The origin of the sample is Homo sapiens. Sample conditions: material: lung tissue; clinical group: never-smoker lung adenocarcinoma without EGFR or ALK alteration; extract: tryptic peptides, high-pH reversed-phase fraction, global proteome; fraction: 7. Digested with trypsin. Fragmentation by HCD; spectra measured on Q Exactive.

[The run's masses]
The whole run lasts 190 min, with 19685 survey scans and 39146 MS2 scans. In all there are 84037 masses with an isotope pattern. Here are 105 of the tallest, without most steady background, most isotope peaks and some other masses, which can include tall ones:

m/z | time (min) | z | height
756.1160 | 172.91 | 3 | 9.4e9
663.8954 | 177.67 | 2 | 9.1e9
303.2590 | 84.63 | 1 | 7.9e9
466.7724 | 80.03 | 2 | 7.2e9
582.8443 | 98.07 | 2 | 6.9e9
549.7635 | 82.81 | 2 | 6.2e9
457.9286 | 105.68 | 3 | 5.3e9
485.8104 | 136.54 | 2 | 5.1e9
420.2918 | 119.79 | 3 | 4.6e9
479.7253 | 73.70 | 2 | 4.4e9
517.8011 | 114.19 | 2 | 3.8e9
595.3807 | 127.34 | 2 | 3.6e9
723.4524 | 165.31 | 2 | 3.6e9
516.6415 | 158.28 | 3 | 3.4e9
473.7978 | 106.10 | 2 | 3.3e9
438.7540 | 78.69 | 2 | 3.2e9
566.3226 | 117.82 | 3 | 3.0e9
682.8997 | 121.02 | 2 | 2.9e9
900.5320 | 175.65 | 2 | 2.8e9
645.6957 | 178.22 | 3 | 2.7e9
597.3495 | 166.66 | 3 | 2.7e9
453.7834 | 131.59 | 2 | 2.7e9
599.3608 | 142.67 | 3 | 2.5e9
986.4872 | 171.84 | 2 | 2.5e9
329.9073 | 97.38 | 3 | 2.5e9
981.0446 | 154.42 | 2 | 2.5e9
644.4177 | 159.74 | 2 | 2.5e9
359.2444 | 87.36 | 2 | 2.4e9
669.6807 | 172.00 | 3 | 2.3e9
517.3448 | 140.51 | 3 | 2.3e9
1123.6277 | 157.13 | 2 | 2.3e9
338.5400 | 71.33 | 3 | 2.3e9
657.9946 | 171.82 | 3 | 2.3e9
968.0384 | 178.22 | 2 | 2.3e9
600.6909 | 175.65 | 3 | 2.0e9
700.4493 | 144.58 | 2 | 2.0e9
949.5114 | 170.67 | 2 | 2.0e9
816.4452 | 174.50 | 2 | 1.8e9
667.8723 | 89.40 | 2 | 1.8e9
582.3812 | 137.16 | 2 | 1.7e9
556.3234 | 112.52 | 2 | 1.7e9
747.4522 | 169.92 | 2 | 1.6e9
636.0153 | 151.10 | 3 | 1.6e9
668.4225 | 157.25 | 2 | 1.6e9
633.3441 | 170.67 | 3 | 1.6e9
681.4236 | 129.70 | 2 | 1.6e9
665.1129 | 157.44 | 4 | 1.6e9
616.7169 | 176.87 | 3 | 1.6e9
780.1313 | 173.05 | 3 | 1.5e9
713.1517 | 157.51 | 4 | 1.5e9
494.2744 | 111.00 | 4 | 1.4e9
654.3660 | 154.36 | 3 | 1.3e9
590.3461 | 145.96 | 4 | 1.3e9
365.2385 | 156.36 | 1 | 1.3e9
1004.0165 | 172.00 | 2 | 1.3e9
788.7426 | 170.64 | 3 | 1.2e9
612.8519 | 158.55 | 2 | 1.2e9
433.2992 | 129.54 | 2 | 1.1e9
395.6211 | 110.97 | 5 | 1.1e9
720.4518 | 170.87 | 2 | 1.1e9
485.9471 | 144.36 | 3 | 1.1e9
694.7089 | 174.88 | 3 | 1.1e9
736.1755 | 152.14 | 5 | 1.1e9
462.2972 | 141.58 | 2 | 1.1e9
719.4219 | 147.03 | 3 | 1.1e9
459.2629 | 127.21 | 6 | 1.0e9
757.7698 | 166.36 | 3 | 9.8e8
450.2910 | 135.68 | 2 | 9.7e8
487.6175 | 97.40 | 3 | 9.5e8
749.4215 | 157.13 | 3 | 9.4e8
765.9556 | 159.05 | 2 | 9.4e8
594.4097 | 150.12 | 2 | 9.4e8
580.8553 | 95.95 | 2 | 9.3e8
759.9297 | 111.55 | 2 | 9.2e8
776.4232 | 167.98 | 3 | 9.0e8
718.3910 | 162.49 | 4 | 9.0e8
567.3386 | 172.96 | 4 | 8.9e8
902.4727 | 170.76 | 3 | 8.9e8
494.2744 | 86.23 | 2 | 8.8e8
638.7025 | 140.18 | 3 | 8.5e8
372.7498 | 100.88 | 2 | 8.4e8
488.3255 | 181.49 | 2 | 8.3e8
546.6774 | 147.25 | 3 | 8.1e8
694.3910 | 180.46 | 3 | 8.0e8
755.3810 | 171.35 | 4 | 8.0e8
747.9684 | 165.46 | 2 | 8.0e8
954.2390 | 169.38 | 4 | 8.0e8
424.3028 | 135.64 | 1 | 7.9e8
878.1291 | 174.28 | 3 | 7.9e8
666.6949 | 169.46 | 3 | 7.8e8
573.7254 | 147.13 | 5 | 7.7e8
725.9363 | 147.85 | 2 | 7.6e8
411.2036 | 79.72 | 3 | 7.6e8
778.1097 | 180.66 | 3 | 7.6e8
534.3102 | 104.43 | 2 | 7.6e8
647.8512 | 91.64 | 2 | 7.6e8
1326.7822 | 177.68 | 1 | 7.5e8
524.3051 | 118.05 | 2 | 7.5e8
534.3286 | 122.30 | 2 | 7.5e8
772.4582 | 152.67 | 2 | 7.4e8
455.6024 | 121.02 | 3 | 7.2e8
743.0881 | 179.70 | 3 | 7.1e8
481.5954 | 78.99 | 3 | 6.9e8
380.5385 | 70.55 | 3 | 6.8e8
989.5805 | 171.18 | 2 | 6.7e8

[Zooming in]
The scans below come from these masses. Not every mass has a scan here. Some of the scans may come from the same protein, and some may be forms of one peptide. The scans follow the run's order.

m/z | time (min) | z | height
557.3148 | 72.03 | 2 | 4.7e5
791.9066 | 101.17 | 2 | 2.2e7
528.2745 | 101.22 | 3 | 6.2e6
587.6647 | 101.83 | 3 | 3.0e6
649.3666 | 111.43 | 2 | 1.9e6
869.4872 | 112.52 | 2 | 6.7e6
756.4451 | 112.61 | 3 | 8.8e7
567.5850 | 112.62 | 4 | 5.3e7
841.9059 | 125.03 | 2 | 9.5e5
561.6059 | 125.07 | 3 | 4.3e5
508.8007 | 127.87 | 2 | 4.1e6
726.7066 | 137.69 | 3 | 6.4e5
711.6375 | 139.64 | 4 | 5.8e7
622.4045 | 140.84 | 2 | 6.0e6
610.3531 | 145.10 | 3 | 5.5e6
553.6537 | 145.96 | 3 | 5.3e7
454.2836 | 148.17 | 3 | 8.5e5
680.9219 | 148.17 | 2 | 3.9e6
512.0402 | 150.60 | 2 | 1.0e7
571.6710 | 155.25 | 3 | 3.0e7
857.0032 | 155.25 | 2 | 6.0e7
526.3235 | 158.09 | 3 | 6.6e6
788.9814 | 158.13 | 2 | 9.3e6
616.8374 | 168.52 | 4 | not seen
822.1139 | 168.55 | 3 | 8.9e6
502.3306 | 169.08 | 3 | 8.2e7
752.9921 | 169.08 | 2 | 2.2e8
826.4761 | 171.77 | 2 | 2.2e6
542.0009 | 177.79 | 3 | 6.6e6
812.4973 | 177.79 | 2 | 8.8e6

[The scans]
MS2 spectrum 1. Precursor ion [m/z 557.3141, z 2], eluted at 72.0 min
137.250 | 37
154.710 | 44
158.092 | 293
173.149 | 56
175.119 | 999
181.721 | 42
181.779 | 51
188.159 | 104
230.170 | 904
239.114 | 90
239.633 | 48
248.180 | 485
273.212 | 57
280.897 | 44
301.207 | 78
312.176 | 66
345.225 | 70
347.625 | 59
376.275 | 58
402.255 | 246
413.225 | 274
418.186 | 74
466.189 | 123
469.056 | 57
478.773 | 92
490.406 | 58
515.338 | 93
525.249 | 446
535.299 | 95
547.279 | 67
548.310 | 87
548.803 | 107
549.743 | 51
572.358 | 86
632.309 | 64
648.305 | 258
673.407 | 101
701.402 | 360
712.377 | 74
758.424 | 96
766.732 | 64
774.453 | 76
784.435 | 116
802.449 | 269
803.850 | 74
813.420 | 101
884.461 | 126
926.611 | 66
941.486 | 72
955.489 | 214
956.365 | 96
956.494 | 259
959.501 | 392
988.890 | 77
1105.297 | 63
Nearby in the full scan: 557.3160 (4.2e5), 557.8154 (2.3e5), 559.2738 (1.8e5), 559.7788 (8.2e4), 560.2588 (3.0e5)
Ion assignments:
  175.119 y1
  312.176 y2
  413.225 y3
  712.377 y6
  813.420 y7
  301.207 b1
  402.255 b2
  515.338 b3
  572.358 b4
  701.402 b5
  802.449 b6
  158.092 y1-NH3
  784.435 b6-H2O
  273.212 a1
  673.407 a5
  774.453 a6
  548.310 precursor-H2O^2
  548.803 precursor-NH3^2
  239.114 int. TH
  230.170 intact tag
Top hit: (tmt)-ATLGETHR
Conf.: 99%
Alternative assignments: none
Protein: Lysosomal acid glucosylceramidase (GBA1, P04062)

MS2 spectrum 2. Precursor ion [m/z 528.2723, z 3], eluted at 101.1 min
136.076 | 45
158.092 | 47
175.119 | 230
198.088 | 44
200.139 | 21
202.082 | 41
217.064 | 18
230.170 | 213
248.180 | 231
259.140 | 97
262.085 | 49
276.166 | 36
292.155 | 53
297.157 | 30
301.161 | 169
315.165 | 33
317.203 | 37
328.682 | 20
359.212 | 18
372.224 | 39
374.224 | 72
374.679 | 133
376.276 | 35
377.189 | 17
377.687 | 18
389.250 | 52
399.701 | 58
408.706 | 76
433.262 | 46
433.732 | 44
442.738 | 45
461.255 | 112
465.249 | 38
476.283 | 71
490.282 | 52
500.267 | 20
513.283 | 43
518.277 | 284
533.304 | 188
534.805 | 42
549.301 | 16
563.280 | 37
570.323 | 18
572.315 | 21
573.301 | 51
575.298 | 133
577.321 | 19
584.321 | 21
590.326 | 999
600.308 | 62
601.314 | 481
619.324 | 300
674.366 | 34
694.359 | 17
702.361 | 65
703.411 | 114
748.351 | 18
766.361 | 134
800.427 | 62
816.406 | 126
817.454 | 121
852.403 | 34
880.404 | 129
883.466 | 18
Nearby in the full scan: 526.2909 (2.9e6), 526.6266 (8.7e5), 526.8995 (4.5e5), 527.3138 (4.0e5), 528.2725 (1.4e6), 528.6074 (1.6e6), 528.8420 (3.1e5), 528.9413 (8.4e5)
Ion assignments:
  175.119 y1
  276.166 y2
  389.250 y3
  476.283 y4
  533.304 y5
  590.326 y6
  703.411 y7
  817.454 y8
  317.203 b1
  374.224 b2
  461.255 b3
  518.277 b4
  619.324 b5
  766.361 b6
  880.404 b7
  158.092 y1-NH3
  259.140 y2-NH3
  372.224 y3-NH3
  572.315 y6-H2O
  573.301 y6-NH3
  800.427 y8-NH3
  500.267 b4-H2O
  601.314 b5-H2O
  702.361 b6-CH4SO
  748.351 b6-H2O
  816.406 b7-CH4SO
  433.262 a3
  490.282 a4
  852.403 a7
  202.082 int. GSG
  262.085 int. M(ox)N
  315.165 int. LGGS
  230.170 intact tag
Top hit: (tmt)-SGSGTM(ox)NLGGSLTR
Conf.: 99%
Alternative assignments: none
Protein: F-actin-capping protein subunit beta (CAPZB, P47756)

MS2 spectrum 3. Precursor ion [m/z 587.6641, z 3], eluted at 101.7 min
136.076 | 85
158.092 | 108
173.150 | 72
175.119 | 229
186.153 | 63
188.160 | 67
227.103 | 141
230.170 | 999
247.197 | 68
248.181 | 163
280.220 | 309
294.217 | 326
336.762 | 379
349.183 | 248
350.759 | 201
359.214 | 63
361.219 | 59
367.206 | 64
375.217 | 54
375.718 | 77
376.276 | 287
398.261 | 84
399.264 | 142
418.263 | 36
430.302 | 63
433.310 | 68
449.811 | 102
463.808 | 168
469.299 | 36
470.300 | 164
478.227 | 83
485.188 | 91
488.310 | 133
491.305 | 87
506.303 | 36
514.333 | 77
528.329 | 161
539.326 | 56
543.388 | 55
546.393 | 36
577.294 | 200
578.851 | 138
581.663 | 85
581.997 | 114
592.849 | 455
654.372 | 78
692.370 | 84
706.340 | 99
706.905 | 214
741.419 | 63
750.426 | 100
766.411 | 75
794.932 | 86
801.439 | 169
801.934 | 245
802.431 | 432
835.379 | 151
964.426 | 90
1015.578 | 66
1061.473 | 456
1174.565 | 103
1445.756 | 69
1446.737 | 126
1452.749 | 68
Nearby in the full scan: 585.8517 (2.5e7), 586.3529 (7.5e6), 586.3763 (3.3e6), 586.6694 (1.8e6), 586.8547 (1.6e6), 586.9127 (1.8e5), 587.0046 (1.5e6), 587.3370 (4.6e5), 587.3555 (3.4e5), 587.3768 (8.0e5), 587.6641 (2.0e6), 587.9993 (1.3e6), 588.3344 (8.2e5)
Ion assignments:
  175.119 y1
  349.183 y3
  478.227 y4
  577.294 y5
  706.340 y6
  835.379 y7
  964.426 y8
  1061.473 y9
  1174.565 y10
  294.217 b1^2
  350.759 b2^2
  463.808 b4^2
  528.329 b5^2
  592.849 b6^2
  706.905 b8^2
  750.426 b9^2
  158.092 y1-NH3
  741.419 b9-H2O^2
  581.663 precursor-H2O^3
  485.188 int. PEEE
  230.170 intact tag
  581.997 precursor-H2O^3 13C
Top hit: (tmt)-K(tmt)LPEEEVESSR
Conf.: 99%
Alternative assignments: none
Protein: Pericentriolar material 1 protein (PCM1, Q15154)

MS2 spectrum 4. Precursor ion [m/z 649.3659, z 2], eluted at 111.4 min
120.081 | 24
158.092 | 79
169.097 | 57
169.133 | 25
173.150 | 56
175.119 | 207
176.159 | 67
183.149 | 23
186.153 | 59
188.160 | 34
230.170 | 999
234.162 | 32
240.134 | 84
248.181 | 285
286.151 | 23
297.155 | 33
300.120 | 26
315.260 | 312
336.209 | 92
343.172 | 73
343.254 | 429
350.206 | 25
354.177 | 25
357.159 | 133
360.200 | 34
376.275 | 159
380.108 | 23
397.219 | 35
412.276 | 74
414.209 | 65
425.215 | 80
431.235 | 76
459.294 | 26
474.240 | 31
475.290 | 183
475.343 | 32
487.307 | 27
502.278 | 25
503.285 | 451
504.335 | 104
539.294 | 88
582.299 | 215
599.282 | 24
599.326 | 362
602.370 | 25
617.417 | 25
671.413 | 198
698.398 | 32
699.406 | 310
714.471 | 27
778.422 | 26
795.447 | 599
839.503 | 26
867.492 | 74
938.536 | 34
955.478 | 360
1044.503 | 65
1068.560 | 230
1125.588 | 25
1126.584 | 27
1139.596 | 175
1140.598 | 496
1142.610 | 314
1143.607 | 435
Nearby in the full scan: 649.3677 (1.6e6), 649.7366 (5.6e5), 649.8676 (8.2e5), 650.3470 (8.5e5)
Ion assignments:
  175.119 y1
  360.200 y4
  431.235 y5
  502.278 y6
  599.326 y7
  698.398 y8
  795.447 y9
  955.478 y10
  343.254 b1
  503.285 b2
  699.406 b4
  867.492 b6
  938.536 b7
  158.092 y1-NH3
  286.151 y3-NH3
  343.172 y4-NH3
  414.209 y5-NH3
  582.299 y7-NH3
  778.422 y9-NH3
  315.260 a1
  475.290 a2
  671.413 a4
  839.503 a6
  169.097 int. PA
  240.134 int. PAA
  297.155 int. PAAG
  354.177 int. PAAGG
  357.159 int. C(cam)PV
  425.215 int. PAAGGA
  230.170 intact tag
Top hit: (tmt)-LC(cam)PVPAAGGAR
Conf.: 99%
Alternative assignments: none
Protein: KN motif and ankyrin repeat domain-containing protein 3 (KANK3, Q6NY19)

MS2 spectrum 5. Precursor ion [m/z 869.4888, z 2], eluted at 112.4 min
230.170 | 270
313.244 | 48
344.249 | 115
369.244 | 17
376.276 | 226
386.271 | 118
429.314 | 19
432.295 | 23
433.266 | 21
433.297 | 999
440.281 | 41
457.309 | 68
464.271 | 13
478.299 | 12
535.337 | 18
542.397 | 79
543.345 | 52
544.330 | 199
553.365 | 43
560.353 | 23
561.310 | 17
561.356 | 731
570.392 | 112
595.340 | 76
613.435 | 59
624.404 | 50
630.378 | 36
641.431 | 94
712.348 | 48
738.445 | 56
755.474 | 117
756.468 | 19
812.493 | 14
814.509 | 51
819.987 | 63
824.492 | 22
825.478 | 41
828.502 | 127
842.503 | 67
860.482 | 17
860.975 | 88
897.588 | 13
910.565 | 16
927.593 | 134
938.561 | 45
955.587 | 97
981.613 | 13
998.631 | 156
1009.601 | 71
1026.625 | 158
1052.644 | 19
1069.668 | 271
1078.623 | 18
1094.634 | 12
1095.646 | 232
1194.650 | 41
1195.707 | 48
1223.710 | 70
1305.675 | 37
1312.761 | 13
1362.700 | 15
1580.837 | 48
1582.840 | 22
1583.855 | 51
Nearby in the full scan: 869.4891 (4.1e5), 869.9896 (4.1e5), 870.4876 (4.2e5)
Ion assignments: no assignments
Top hit: unknown

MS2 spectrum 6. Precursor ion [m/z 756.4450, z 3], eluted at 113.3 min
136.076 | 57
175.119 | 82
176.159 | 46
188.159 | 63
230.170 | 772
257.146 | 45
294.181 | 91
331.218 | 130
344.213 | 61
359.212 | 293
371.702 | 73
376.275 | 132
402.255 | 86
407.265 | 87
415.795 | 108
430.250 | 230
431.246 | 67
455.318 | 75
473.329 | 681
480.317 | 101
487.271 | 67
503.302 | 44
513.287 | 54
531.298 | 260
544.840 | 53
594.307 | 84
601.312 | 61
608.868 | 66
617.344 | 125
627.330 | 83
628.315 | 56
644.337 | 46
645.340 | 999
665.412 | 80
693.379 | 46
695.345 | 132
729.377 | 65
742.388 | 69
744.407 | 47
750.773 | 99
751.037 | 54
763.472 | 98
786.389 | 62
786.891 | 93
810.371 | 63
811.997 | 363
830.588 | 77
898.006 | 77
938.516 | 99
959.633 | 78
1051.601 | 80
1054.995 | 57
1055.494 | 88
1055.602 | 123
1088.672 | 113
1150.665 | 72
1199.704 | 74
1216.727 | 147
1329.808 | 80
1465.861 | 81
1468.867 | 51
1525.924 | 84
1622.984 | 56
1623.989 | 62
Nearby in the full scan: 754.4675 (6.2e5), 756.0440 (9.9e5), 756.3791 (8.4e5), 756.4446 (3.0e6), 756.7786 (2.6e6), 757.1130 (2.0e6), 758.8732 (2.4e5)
Ion assignments:
  376.275 y1
  473.329 y2
  830.588 y3
  415.795 y3^2
  959.633 y4
  480.317 y4^2
  1088.672 y5
  544.840 y5^2
  1216.727 y6
  608.868 y6^2
  1329.808 y7
  665.412 y7^2
  1525.924 y9
  763.472 y9^2
  1622.984 y10
  811.997 y10^2
  359.212 b1
  430.250 b2
  531.298 b3
  645.340 b4
  742.388 b5
  938.516 b7
  1051.601 b8
  898.006 b12^2
  455.318 y2-H2O
  1199.704 y6-NH3
  513.287 b3-H2O
  627.330 b4-H2O
  628.315 b4-NH3
  331.218 a1
  402.255 a2
  503.302 a3
  617.344 a4
  750.773 precursor-NH3^3
  294.181 int. PPV
  407.265 int. PPVI
  744.407 int. QEEK(tmt)
  230.170 intact tag
  1623.989 y10 13C
Top hit: (tmt)-EATNPPVIQEEK(tmt)PK(tmt)
Conf.: 99%
Alternative assignments: none
Protein: Protein disulfide-isomerase A3 (PDIA3, P30101)

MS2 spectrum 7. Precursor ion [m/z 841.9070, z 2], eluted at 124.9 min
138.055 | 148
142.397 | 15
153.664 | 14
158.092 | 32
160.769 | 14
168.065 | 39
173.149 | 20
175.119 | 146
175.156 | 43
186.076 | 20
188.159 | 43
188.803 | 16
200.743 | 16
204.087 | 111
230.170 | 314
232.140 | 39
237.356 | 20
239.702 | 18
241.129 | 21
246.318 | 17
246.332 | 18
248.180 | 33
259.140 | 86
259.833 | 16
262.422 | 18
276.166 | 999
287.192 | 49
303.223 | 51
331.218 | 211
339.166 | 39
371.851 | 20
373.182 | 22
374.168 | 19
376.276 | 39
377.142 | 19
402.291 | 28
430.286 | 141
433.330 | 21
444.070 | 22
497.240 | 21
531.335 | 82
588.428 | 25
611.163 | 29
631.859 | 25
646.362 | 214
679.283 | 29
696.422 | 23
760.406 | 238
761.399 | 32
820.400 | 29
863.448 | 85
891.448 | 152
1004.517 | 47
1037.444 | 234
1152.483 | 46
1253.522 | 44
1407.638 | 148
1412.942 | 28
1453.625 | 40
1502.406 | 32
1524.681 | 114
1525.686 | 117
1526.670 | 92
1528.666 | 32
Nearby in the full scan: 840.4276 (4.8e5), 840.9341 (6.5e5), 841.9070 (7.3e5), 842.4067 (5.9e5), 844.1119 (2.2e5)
Ion assignments:
  175.119 y1
  276.166 y2
  679.283 y6
  1037.444 y9
  1152.483 y10
  1253.522 y11
  331.218 b1
  430.286 b2
  531.335 b3
  646.362 b4
  760.406 b5
  891.448 b6
  1004.517 b7
  1407.638 b11
  158.092 y1-NH3
  259.140 y2-NH3
  373.182 y3-H2O
  374.168 y3-NH3
  303.223 a1
  402.291 a2
  863.448 a6
  230.170 intact tag
Top hit: (tmt)-TVTDNMLC(cam)AGDTR
Conf.: 99%
Alternative assignments: none
Protein: Tissue-type plasminogen activator (PLAT, P00750)

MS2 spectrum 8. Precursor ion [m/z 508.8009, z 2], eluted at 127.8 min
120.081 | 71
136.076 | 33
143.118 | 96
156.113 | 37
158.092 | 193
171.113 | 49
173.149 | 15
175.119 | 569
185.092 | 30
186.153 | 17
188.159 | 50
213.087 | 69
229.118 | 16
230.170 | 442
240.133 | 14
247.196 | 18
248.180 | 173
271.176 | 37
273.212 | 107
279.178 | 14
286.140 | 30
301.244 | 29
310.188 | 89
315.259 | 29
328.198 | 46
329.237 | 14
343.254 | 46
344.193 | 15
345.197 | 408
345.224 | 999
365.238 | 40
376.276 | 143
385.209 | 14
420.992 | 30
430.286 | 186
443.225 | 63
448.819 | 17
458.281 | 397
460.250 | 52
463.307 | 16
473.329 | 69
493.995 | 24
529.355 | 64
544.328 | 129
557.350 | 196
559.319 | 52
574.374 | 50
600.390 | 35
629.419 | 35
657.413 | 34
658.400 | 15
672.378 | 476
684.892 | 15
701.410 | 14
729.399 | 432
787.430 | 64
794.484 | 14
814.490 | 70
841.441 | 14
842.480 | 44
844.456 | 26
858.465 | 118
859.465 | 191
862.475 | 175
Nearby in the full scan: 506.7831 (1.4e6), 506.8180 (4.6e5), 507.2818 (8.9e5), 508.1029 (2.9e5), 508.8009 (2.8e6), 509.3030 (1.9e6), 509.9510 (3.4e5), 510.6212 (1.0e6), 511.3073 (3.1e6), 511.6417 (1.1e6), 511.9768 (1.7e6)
Ion assignments:
  175.119 y1
  345.224 y3
  460.250 y4
  559.319 y5
  345.197 b1
  458.281 b2
  557.350 b3
  672.378 b4
  729.399 b5
  842.480 b6
  158.092 y1-NH3
  271.176 y2-NH3
  328.198 y3-NH3
  443.225 y4-NH3
  430.286 a2
  529.355 a3
  814.490 a6
  143.118 int. GL-CO
  171.113 int. GL
  286.140 int. N(deam)GL
  385.209 int. IVN(deam)G
  230.170 intact tag
Top hit: (tmt)-DIVN(deam)GLR
Conf.: 99%
Alternative assignments: none
Protein: F-actin-capping protein subunit beta (CAPZB, P47756)

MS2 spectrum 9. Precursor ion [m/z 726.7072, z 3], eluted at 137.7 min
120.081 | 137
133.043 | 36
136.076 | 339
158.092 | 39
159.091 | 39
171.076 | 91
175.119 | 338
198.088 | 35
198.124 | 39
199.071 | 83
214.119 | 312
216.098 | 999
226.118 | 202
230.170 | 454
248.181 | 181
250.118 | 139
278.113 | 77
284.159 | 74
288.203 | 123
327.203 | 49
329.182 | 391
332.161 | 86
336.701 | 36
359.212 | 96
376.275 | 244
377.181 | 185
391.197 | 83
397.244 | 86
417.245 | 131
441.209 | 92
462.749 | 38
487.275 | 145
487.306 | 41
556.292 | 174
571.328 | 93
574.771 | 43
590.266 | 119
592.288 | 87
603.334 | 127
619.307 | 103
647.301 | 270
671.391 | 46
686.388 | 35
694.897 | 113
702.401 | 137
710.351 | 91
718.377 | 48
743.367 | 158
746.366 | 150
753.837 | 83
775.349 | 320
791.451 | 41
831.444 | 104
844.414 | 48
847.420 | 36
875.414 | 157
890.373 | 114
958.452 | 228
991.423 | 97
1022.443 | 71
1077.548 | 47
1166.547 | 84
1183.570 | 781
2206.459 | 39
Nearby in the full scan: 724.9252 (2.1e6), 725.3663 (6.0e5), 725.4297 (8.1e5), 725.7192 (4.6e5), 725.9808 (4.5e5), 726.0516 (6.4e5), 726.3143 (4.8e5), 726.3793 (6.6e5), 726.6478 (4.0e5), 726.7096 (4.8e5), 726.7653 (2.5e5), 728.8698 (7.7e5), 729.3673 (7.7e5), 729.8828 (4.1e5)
Ion assignments: no assignments
Top hit: no confident match

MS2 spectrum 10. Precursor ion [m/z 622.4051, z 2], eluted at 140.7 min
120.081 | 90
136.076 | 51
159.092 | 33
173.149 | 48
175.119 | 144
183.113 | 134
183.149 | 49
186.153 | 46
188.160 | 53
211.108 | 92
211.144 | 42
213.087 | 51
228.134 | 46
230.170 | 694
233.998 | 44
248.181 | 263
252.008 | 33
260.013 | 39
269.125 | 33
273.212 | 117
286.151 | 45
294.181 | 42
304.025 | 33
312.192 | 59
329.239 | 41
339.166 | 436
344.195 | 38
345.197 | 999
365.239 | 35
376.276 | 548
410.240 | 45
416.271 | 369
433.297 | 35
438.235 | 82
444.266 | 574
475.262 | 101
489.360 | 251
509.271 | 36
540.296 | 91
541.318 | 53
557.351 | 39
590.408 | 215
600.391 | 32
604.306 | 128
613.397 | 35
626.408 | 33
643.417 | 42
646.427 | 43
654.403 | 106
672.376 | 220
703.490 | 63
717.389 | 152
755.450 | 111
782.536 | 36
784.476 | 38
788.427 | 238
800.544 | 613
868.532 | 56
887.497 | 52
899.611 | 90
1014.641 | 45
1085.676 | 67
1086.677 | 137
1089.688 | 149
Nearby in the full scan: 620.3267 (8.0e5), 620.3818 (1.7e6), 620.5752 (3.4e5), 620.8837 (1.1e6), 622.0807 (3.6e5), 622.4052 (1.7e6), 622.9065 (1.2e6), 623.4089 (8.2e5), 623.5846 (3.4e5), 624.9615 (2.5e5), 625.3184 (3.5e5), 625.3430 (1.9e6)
Ion assignments:
  376.276 y1
  489.360 y2
  590.408 y3
  703.490 y4
  800.544 y5
  899.611 y6
  345.197 b1
  444.266 b2
  541.318 b3
  654.403 b4
  755.450 b5
  868.532 b6
  782.536 y5-H2O
  416.271 a2
  626.408 a4
  613.397 precursor-H2O^2
  183.149 int. PL-CO
  211.144 int. PL
  294.181 int. PLT-H2O
  312.192 int. PLT
  230.170 intact tag
Top hit: (tmt)-DVPLTIK(tmt)
Conf.: 99%
Alternative assignments: none
Protein: Lysosomal acid glucosylceramidase (GBA1, P04062)

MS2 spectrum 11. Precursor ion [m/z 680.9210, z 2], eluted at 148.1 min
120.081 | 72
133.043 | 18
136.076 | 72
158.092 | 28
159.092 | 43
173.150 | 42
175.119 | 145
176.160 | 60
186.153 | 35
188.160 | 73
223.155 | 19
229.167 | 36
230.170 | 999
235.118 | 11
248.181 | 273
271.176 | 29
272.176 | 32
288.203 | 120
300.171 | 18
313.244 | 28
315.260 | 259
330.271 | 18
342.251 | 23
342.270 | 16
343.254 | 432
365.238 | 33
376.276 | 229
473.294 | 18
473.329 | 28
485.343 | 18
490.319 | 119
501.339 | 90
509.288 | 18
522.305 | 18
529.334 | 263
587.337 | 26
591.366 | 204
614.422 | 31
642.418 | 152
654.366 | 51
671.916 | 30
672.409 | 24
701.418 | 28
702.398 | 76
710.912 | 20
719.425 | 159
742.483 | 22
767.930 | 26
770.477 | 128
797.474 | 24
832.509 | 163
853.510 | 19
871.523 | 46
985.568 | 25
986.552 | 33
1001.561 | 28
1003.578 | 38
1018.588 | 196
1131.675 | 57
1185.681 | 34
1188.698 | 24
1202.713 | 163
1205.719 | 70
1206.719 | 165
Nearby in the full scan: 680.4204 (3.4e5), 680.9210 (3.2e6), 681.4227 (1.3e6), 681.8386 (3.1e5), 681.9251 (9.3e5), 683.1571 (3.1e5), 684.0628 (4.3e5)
Ion assignments:
  376.276 y1
  490.319 y2
  591.366 y3
  719.425 y4
  832.509 y5
  1018.588 y6
  343.254 b1
  529.334 b2
  642.418 b3
  770.477 b4
  871.523 b5
  985.568 b6
  473.294 y2-NH3
  701.418 y4-H2O
  702.398 y4-NH3
  1001.561 y6-NH3
  853.510 b5-H2O
  315.260 a1
  501.339 a2
  614.422 a3
  742.483 a4
  671.916 precursor-H2O^2
  672.409 precursor-NH3^2
  272.176 int. WL-CO
  300.171 int. WL
  159.092 imm. W
  230.170 intact tag
Top hit: (tmt)-LWLQTNK(tmt)
Conf.: 99%
Alternative assignments: none
Protein: F-actin-capping protein subunit beta (CAPZB, P47756)

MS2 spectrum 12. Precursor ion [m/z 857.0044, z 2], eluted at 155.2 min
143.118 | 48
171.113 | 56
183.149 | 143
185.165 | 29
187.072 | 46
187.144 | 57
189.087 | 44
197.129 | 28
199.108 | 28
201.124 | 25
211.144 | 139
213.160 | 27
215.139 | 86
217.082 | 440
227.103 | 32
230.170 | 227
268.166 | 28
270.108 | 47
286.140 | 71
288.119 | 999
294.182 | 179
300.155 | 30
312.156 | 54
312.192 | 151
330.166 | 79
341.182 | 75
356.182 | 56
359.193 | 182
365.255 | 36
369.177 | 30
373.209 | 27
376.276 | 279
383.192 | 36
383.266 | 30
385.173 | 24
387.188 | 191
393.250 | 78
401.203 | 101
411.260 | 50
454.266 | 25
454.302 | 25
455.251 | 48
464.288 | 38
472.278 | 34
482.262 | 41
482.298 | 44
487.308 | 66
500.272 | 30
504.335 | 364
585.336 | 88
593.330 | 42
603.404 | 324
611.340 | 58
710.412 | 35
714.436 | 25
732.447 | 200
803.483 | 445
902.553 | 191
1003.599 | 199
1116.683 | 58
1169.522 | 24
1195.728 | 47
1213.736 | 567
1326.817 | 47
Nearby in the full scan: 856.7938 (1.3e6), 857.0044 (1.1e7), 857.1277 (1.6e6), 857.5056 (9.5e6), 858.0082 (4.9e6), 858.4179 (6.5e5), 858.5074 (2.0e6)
Ion assignments:
  376.276 y1
  504.335 y2
  603.404 y3
  732.447 y4
  803.483 y5
  902.553 y6
  1003.599 y7
  1116.683 y8
  1213.736 y9
  1326.817 y10
  217.082 b2
  288.119 b3
  387.188 b4
  500.272 b5
  710.412 b7
  487.308 y2-NH3
  714.436 y4-H2O
  1195.728 y9-H2O
  270.108 b3-H2O
  369.177 b4-H2O
  482.262 b5-H2O
  189.087 a2
  359.193 a4
  472.278 a5
  143.118 int. AV-CO
  171.113 int. AV
  183.149 int. LP-CO
  185.165 int. VL-CO
  187.072 int. DA
  187.144 int. LT-CO
  197.129 int. LT-H2O
  201.124 int. TV
  211.144 int. LP
  213.160 int. VL
  215.139 int. LT
  286.140 int. DAV
  294.182 int. PLT-H2O
  300.155 int. VAE
  312.192 int. PLT
  401.203 int. TVAE
  411.260 int. PLTV
  482.298 int. PLTVA
  611.340 int. PLTVAE
  230.170 intact tag
Top hit: TDAVLPLTVAEVQK(tmt)
Conf.: 99%
Alternative assignments: none
Protein: Mesothelin (MSLN, Q13421)

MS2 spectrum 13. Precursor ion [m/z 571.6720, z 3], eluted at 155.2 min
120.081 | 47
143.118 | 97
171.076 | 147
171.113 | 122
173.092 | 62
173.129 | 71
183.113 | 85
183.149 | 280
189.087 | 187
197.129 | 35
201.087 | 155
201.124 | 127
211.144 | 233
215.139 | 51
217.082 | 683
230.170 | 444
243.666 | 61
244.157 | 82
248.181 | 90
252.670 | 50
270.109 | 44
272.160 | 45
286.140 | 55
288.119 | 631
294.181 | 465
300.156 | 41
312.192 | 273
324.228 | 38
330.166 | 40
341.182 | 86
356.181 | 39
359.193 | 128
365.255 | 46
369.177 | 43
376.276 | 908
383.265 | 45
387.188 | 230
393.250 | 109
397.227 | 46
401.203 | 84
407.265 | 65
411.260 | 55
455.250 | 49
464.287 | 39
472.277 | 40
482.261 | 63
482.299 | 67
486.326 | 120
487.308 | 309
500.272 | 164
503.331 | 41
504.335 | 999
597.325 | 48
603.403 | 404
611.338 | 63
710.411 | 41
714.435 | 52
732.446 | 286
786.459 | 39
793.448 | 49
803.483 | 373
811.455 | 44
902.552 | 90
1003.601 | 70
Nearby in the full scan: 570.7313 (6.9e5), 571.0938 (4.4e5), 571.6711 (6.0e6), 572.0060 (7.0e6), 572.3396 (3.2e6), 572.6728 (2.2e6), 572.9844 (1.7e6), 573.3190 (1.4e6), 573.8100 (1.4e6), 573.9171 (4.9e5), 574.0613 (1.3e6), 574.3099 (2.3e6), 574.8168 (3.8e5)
Same neutral mass as scan 12, at another charge and at about the same time. Shared peaks include that scan's b7, y1, y2, y3, y4, y5, y6 and y7.
Ion assignments:
  376.276 y1
  504.335 y2
  252.670 y2^2
  603.403 y3
  732.446 y4
  803.483 y5
  902.552 y6
  1003.601 y7
  217.082 b2
  288.119 b3
  387.188 b4
  500.272 b5
  597.325 b6
  710.411 b7
  811.455 b8
  486.326 y2-H2O
  487.308 y2-NH3
  244.157 y2-NH3^2
  714.435 y4-H2O
  786.459 y5-NH3
  270.109 b3-H2O
  369.177 b4-H2O
  482.261 b5-H2O
  793.448 b8-H2O
  189.087 a2
  359.193 a4
  472.277 a5
  143.118 int. AV-CO
  171.113 int. AV
  173.092 int. AE-CO
  173.129 int. TV-CO
  183.113 int. TV-H2O
  183.149 int. LP-CO
  197.129 int. LT-H2O
  201.087 int. AE
  201.124 int. TV
  211.144 int. LP
  215.139 int. LT
  272.160 int. TVA
  286.140 int. DAV
  294.181 int. PLT-H2O
  300.156 int. VAE
  312.192 int. PLT
  324.228 int. LPL
  401.203 int. TVAE
  411.260 int. PLTV
  482.299 int. PLTVA
  611.338 int. PLTVAE
  230.170 intact tag
Top hit: TDAVLPLTVAEVQK(tmt)
Conf.: 99%
Alternative assignments: none
Protein: Mesothelin (MSLN, Q13421)

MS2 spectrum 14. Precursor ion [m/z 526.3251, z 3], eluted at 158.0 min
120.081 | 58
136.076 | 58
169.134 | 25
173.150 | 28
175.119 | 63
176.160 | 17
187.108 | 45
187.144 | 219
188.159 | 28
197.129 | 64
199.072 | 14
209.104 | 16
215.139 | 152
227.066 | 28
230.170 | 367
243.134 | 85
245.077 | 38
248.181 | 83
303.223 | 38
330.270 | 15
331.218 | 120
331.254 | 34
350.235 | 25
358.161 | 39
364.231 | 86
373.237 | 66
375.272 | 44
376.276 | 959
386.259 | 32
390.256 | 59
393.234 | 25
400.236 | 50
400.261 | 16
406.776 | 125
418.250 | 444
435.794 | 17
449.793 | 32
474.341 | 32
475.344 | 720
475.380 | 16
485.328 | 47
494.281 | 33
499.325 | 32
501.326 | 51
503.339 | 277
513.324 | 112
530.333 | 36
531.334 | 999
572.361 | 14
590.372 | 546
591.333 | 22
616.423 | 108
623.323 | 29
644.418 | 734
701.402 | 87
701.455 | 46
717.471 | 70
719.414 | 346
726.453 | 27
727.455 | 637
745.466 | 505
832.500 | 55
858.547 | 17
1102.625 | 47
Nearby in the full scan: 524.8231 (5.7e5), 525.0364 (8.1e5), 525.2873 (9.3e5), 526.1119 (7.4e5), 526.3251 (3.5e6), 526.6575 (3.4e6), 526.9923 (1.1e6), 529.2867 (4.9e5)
Ion assignments:
  376.276 y1
  475.344 y2
  590.372 y3
  719.414 y4
  832.500 y5
  331.218 b1
  418.250 b2
  531.334 b3
  644.418 b4
  745.466 b5
  858.547 b6
  1102.625 b8
  572.361 y3-H2O
  701.402 y4-H2O
  400.236 b2-H2O
  513.324 b3-H2O
  727.455 b5-H2O
  303.223 a1
  390.256 a2
  503.339 a3
  616.423 a4
  717.471 a5
  187.144 int. LT-CO
  197.129 int. LT-H2O
  215.139 int. LT
  227.066 int. ED-H2O
  243.134 int. LE
  245.077 int. ED
  358.161 int. LED
  230.170 intact tag
Top hit: (tmt)-TSLLTLEDVK(tmt)
Conf.: 99%
Alternative assignments: none
Protein: ATP-dependent RNA helicase DHX29 (DHX29, Q7Z478)

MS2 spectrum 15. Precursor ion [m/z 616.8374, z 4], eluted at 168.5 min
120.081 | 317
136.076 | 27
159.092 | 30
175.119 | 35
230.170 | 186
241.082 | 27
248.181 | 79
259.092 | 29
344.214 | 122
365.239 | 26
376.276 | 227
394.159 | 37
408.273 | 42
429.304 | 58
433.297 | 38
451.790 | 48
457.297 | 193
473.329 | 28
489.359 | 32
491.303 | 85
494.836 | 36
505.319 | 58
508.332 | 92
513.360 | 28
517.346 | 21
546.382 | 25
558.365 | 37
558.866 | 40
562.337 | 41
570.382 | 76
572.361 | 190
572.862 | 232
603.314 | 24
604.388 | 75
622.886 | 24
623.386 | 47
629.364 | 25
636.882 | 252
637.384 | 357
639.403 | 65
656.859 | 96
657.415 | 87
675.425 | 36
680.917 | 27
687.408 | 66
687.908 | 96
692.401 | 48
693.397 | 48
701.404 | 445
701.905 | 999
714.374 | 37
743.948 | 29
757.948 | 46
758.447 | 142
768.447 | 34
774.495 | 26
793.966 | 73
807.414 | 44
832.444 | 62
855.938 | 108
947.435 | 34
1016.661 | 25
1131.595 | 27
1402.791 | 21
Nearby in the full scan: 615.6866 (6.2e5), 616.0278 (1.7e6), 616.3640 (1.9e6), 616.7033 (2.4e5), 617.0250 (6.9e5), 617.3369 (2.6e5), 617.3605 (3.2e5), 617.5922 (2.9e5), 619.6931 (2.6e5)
Ion assignments:
  376.276 y1
  505.319 y2
  604.388 y3
  656.859 y8^2
  714.374 y9^2
  807.414 y10^2
  855.938 y11^2
  603.314 y12^3
  344.214 b1
  457.297 b2
  570.382 b3
  657.415 b4
  639.403 b4-H2O
  429.304 a2
  120.081 imm. F
  159.092 imm. W
  230.170 intact tag
Top hit: (tmt)-NIISPPWDFREFEVEK(tmt)
Conf.: 99%
Alternative assignments: none
Protein: Cell division cycle protein 16 homolog (CDC16, Q13042)

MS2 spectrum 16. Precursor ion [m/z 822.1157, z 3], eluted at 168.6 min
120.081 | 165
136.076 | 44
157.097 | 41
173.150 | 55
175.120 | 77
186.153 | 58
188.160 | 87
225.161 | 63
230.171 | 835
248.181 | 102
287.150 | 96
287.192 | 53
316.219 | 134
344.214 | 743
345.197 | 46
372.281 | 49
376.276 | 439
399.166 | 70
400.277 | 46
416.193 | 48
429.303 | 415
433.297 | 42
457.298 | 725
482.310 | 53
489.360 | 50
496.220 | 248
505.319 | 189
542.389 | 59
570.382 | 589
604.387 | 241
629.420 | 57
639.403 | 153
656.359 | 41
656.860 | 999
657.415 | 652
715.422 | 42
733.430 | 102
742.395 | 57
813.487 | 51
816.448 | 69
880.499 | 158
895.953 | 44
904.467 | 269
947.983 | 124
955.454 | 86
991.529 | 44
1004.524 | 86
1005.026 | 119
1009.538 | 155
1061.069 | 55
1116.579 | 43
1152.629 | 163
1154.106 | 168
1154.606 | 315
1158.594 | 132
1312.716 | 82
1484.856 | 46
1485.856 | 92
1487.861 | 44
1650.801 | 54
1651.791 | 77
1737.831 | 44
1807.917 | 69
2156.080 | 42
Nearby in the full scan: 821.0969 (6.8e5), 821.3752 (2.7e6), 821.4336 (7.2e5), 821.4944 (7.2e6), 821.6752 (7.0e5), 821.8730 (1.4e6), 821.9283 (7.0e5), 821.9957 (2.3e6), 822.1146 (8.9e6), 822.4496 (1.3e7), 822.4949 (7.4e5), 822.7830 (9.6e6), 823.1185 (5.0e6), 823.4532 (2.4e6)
Same neutral mass as scan 15, at another charge and at about the same time. The peaks in common include scan 15's b1, b2, b3, b4, y1, y2, y3 and y8^2.
Ion assignments:
  376.276 y1
  505.319 y2
  604.387 y3
  733.430 y4
  880.499 y5
  1009.538 y6
  1312.716 y8
  656.860 y8^2
  1807.917 y12
  904.467 y12^2
  947.983 y13^2
  1004.524 y14^2
  1061.069 y15^2
  344.214 b1
  457.298 b2
  570.382 b3
  657.415 b4
  1152.629 b8
  715.422 y4-H2O
  991.529 y6-H2O
  895.953 y12-NH3^2
  639.403 b4-H2O
  316.219 a1
  429.303 a2
  542.389 a3
  629.420 a4
  816.448 precursor-NH3^3
  399.166 int. PWD
  496.220 int. PPWD
  120.081 imm. F
  230.171 intact tag
  1005.026 y14^2 13C
Top hit: (tmt)-NIISPPWDFREFEVEK(tmt)
Conf.: 99%
Alternative assignments: none
Protein: Cell division cycle protein 16 homolog (CDC16, Q13042)

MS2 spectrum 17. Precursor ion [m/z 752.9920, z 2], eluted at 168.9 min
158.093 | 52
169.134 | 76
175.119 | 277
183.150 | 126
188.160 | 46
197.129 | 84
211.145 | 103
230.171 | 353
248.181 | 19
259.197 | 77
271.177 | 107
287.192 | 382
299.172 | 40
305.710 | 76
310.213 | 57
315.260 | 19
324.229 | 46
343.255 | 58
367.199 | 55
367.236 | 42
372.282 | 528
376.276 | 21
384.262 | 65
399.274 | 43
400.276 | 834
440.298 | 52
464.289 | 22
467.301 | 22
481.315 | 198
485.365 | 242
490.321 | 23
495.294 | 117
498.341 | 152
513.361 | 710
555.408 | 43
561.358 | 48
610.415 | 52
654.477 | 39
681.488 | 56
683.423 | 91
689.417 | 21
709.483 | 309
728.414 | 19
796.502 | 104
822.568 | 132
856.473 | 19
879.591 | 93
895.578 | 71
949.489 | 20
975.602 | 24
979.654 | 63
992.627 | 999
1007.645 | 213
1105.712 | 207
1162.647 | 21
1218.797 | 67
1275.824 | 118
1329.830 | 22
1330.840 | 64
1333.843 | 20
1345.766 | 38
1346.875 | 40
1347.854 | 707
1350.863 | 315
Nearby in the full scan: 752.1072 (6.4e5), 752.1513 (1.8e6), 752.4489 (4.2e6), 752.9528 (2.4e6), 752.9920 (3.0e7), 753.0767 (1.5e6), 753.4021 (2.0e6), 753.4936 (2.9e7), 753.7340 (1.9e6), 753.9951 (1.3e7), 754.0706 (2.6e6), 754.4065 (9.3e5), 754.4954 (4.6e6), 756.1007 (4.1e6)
Ion assignments:
  175.119 y1
  498.341 y4
  683.423 y6
  796.502 y7
  895.578 y8
  992.627 y9
  1105.712 y10
  1218.797 y11
  287.192 b1
  400.276 b2
  513.361 b3
  610.415 b4
  709.483 b5
  822.568 b6
  879.591 b7
  1007.645 b8
  158.093 y1-NH3
  271.177 y2-NH3
  384.262 y3-NH3
  481.315 y4-NH3
  975.602 y9-NH3
  259.197 a1
  372.282 a2
  485.365 a3
  681.488 a5
  979.654 a8
  169.134 int. PV-CO
  183.150 int. LP-CO
  197.129 int. PV
  211.145 int. LP
  299.172 int. LGQ
  310.213 int. LPV
  324.229 int. LLP
  367.236 int. PVLG
  495.294 int. PVLGQ
  230.171 intact tag
Top hit: (tmt)-GLLPVLGQPIIR
Conf.: 99%
Alternative assignments: none
Protein: Mesothelin (MSLN, Q13421)

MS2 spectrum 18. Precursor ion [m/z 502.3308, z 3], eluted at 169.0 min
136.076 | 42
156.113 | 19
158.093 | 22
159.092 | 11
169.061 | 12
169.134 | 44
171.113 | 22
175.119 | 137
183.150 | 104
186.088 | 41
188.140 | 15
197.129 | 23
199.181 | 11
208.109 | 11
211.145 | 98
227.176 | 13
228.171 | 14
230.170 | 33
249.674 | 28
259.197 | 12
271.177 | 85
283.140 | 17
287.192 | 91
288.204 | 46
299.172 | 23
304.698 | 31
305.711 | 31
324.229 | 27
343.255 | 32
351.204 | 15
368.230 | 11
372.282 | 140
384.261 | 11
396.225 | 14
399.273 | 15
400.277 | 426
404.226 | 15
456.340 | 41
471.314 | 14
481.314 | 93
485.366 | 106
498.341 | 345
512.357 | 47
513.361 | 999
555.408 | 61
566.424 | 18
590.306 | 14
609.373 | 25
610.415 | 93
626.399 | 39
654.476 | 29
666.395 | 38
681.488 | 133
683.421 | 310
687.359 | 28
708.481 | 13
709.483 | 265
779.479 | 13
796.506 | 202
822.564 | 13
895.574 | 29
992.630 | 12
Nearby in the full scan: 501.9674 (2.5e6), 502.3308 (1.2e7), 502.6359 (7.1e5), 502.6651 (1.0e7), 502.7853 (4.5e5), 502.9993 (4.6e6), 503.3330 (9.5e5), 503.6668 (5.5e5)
The same neutral mass as scan 17, at another charge and at about the same time. The peaks in common include scan 17's b5, b6, y1, y4, y6, y7, y8 and y9.
Ion assignments:
  175.119 y1
  288.204 y2
  498.341 y4
  249.674 y4^2
  626.399 y5
  683.421 y6
  796.506 y7
  895.574 y8
  992.630 y9
  287.192 b1
  400.277 b2
  513.361 b3
  610.415 b4
  709.483 b5
  822.564 b6
  158.093 y1-NH3
  271.177 y2-NH3
  384.261 y3-NH3
  481.314 y4-NH3
  609.373 y5-NH3
  666.395 y6-NH3
  779.479 y7-NH3
  259.197 a1
  372.282 a2
  485.366 a3
  681.488 a5
  169.134 int. PV-CO
  171.113 int. LG
  183.150 int. LP-CO
  186.088 int. GQ
  197.129 int. PV
  199.181 int. LL-CO
  211.145 int. LP
  227.176 int. LL
  283.140 int. GQP
  299.172 int. LGQ
  324.229 int. LLP
  396.225 int. LGQP
  230.170 intact tag
Top hit: (tmt)-GLLPVLGQPIIR
Conf.: 99%
Alternative assignments: none
Protein: Mesothelin (MSLN, Q13421)
Probable co-eluting peptide: (tmt)-LLVVYPWTQR (3+), giving y3 404.226, b2 456.340, b3 555.408, y4 590.306, b4 654.476, y5 687.359

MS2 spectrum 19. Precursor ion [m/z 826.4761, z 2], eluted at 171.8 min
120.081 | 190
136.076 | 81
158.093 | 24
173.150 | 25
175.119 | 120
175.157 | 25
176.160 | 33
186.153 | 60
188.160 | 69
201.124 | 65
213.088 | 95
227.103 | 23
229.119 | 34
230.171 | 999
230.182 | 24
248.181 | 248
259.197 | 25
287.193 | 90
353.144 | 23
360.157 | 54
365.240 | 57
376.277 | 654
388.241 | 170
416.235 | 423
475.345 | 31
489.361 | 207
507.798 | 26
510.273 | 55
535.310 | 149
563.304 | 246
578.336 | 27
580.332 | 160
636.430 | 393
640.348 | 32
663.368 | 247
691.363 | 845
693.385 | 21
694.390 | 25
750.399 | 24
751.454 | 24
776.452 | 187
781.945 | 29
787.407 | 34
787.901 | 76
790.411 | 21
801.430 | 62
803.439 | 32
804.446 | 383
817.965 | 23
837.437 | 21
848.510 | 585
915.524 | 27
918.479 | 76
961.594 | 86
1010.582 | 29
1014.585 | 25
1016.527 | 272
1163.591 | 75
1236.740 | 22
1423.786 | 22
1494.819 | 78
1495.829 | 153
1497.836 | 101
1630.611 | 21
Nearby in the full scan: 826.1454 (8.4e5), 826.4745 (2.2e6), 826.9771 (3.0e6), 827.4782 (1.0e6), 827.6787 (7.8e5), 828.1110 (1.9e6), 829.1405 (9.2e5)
Ion assignments:
  376.277 y1
  489.361 y2
  636.430 y3
  751.454 y4
  848.510 y5
  961.594 y6
  287.193 b1
  416.235 b2
  563.304 b3
  691.363 b4
  804.446 b5
  1016.527 b7
  1163.591 b8
  259.197 a1
  388.241 a2
  535.310 a3
  663.368 a4
  776.452 a5
  817.965 precursor-NH3^2
  213.088 int. PD
  360.157 int. PDF
  120.081 imm. F
  230.171 intact tag
Top hit: (tmt)-GEFQLPDFLK(tmt)
Conf.: 99%
Alternative assignments: none
Protein: Protein-tyrosine sulfotransferase 1 (TPST1, O60507)

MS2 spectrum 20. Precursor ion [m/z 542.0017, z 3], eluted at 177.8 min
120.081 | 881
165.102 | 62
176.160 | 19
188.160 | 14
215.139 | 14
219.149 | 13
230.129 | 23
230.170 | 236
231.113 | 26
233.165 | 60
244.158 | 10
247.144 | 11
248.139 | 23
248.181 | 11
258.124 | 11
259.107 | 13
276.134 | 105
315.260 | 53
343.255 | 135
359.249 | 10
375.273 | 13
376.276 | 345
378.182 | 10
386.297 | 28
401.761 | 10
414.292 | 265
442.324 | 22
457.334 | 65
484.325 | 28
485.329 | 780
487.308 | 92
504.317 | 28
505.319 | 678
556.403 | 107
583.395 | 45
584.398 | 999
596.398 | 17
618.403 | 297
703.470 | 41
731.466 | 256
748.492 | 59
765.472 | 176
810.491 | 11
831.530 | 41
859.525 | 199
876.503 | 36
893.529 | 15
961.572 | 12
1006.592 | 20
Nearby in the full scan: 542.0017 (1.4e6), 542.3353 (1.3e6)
Ion assignments:
  376.276 y1
  505.319 y2
  618.403 y3
  765.472 y4
  893.529 y5
  343.255 b1
  414.292 b2
  485.329 b3
  584.398 b4
  731.466 b5
  859.525 b6
  1006.592 b7
  359.249 y1-NH3
  487.308 y2-H2O
  244.158 y2-H2O^2
  876.503 y5-NH3
  315.260 a1
  386.297 a2
  457.334 a3
  556.403 a4
  703.470 a5
  831.530 a6
  219.149 int. VF-CO
  247.144 int. VF
  248.139 int. FQ-CO
  276.134 int. FQ
  120.081 imm. F
  230.170 intact tag
Top hit: (tmt)-LAAVFQFIEK(tmt)
Conf.: 99%
Alternative assignments: none
Protein: Phospholipid-transporting ATPase IF (ATP11B, Q9Y2G3)

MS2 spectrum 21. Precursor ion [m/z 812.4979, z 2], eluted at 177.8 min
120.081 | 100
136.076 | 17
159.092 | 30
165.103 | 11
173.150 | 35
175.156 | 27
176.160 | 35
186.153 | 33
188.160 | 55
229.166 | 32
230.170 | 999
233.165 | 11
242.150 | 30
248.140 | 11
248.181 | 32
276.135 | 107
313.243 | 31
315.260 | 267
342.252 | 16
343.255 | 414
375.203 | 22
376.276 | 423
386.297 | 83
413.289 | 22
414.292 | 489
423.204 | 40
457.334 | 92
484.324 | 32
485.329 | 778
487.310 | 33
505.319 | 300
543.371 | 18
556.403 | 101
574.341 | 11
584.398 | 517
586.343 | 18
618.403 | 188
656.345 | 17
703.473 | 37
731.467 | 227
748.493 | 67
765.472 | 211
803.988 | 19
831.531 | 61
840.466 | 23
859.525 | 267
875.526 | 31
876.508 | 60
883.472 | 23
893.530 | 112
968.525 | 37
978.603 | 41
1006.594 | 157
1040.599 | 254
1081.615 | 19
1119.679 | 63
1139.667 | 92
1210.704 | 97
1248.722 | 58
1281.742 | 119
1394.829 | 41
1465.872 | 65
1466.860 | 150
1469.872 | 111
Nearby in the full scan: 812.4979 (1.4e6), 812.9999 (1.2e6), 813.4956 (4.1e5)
The same neutral mass as scan 20, in a different charge state and at about the same time. Shared peaks include that scan's b5, b6, b7, y1, y2, y3, y4 and y5.
Ion assignments:
  376.276 y1
  505.319 y2
  618.403 y3
  765.472 y4
  893.530 y5
  1040.599 y6
  1139.667 y7
  1210.704 y8
  1281.742 y9
  343.255 b1
  414.292 b2
  485.329 b3
  584.398 b4
  731.467 b5
  859.525 b6
  1006.594 b7
  1119.679 b8
  1248.722 b9
  487.310 y2-H2O
  875.526 y5-H2O
  876.508 y5-NH3
  315.260 a1
  386.297 a2
  457.334 a3
  556.403 a4
  703.473 a5
  831.531 a6
  978.603 a7
  803.988 precursor-NH3^2
  242.150 int. AAV
  248.140 int. FQ-CO
  276.135 int. FQ
  375.203 int. VFQ
  423.204 int. FQF
  120.081 imm. F
  230.170 intact tag
Top hit: (tmt)-LAAVFQFIEK(tmt)
Conf.: 99%
Alternative assignments: none
Protein: Phospholipid-transporting ATPase IF (ATP11B, Q9Y2G3)

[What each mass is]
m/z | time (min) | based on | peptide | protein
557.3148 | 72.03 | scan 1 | (tmt)-ATLGETHR | GBA1
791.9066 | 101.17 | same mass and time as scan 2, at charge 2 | (tmt)-SGSGTM(ox)NLGGSLTR | CAPZB
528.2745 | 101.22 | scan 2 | (tmt)-SGSGTM(ox)NLGGSLTR | CAPZB
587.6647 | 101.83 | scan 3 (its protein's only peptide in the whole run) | (tmt)-K(tmt)LPEEEVESSR | PCM1 (rests on one peptide)
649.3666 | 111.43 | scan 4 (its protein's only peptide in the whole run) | (tmt)-LC(cam)PVPAAGGAR | KANK3 (rests on one peptide)
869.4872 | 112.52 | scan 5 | unlabelled | -
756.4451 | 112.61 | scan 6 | (tmt)-EATNPPVIQEEK(tmt)PK(tmt) | PDIA3
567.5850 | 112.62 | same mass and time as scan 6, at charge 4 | (tmt)-EATNPPVIQEEK(tmt)PK(tmt) | PDIA3
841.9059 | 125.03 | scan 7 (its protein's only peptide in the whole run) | (tmt)-TVTDNMLC(cam)AGDTR | PLAT (rests on one peptide)
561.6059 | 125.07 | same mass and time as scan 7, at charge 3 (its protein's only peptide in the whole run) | (tmt)-TVTDNMLC(cam)AGDTR | PLAT (rests on one peptide)
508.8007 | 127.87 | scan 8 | (tmt)-DIVN(deam)GLR | CAPZB
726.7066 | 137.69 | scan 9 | unlabelled | -
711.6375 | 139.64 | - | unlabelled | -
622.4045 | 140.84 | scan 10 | (tmt)-DVPLTIK(tmt) | GBA1
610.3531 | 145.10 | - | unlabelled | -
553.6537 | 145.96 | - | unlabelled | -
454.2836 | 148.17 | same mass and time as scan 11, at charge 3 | (tmt)-LWLQTNK(tmt) | CAPZB
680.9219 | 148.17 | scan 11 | (tmt)-LWLQTNK(tmt) | CAPZB
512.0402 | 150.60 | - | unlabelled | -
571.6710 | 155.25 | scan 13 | TDAVLPLTVAEVQK(tmt) | MSLN
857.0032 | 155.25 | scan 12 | TDAVLPLTVAEVQK(tmt) | MSLN
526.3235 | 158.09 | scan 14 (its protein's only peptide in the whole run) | (tmt)-TSLLTLEDVK(tmt) | DHX29 (rests on one peptide)
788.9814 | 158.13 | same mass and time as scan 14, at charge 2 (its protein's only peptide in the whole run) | (tmt)-TSLLTLEDVK(tmt) | DHX29 (rests on one peptide)
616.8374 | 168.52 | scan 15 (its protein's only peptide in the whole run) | (tmt)-NIISPPWDFREFEVEK(tmt) | CDC16 (rests on one peptide)
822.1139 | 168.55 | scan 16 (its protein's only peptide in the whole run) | (tmt)-NIISPPWDFREFEVEK(tmt) | CDC16 (rests on one peptide)
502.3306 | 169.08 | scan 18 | (tmt)-GLLPVLGQPIIR | MSLN
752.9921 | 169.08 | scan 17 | (tmt)-GLLPVLGQPIIR | MSLN
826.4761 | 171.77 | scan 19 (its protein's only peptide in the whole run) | (tmt)-GEFQLPDFLK(tmt) | TPST1 (rests on one peptide)
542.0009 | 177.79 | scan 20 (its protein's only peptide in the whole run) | (tmt)-LAAVFQFIEK(tmt) | ATP11B (rests on one peptide)
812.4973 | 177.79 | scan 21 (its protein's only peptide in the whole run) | (tmt)-LAAVFQFIEK(tmt) | ATP11B (rests on one peptide)

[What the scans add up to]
- Scans 1 and 10: 2 peptides of Lysosomal acid glucosylceramidase (GBA1, P04062). These scans cover residues 361-368 and 506-512 of its 536 residues.
- Scans 2, 8 and 11: 3 peptides of F-actin-capping protein subunit beta (CAPZB, P47756). These scans cover residues 175-195 and 238-244 of its 272 residues.
- Scans 12, 13, 17 and 18: 2 peptides of Mesothelin (MSLN, Q13421). These scans cover residues 250-261 and 536-549 of its 630 residues.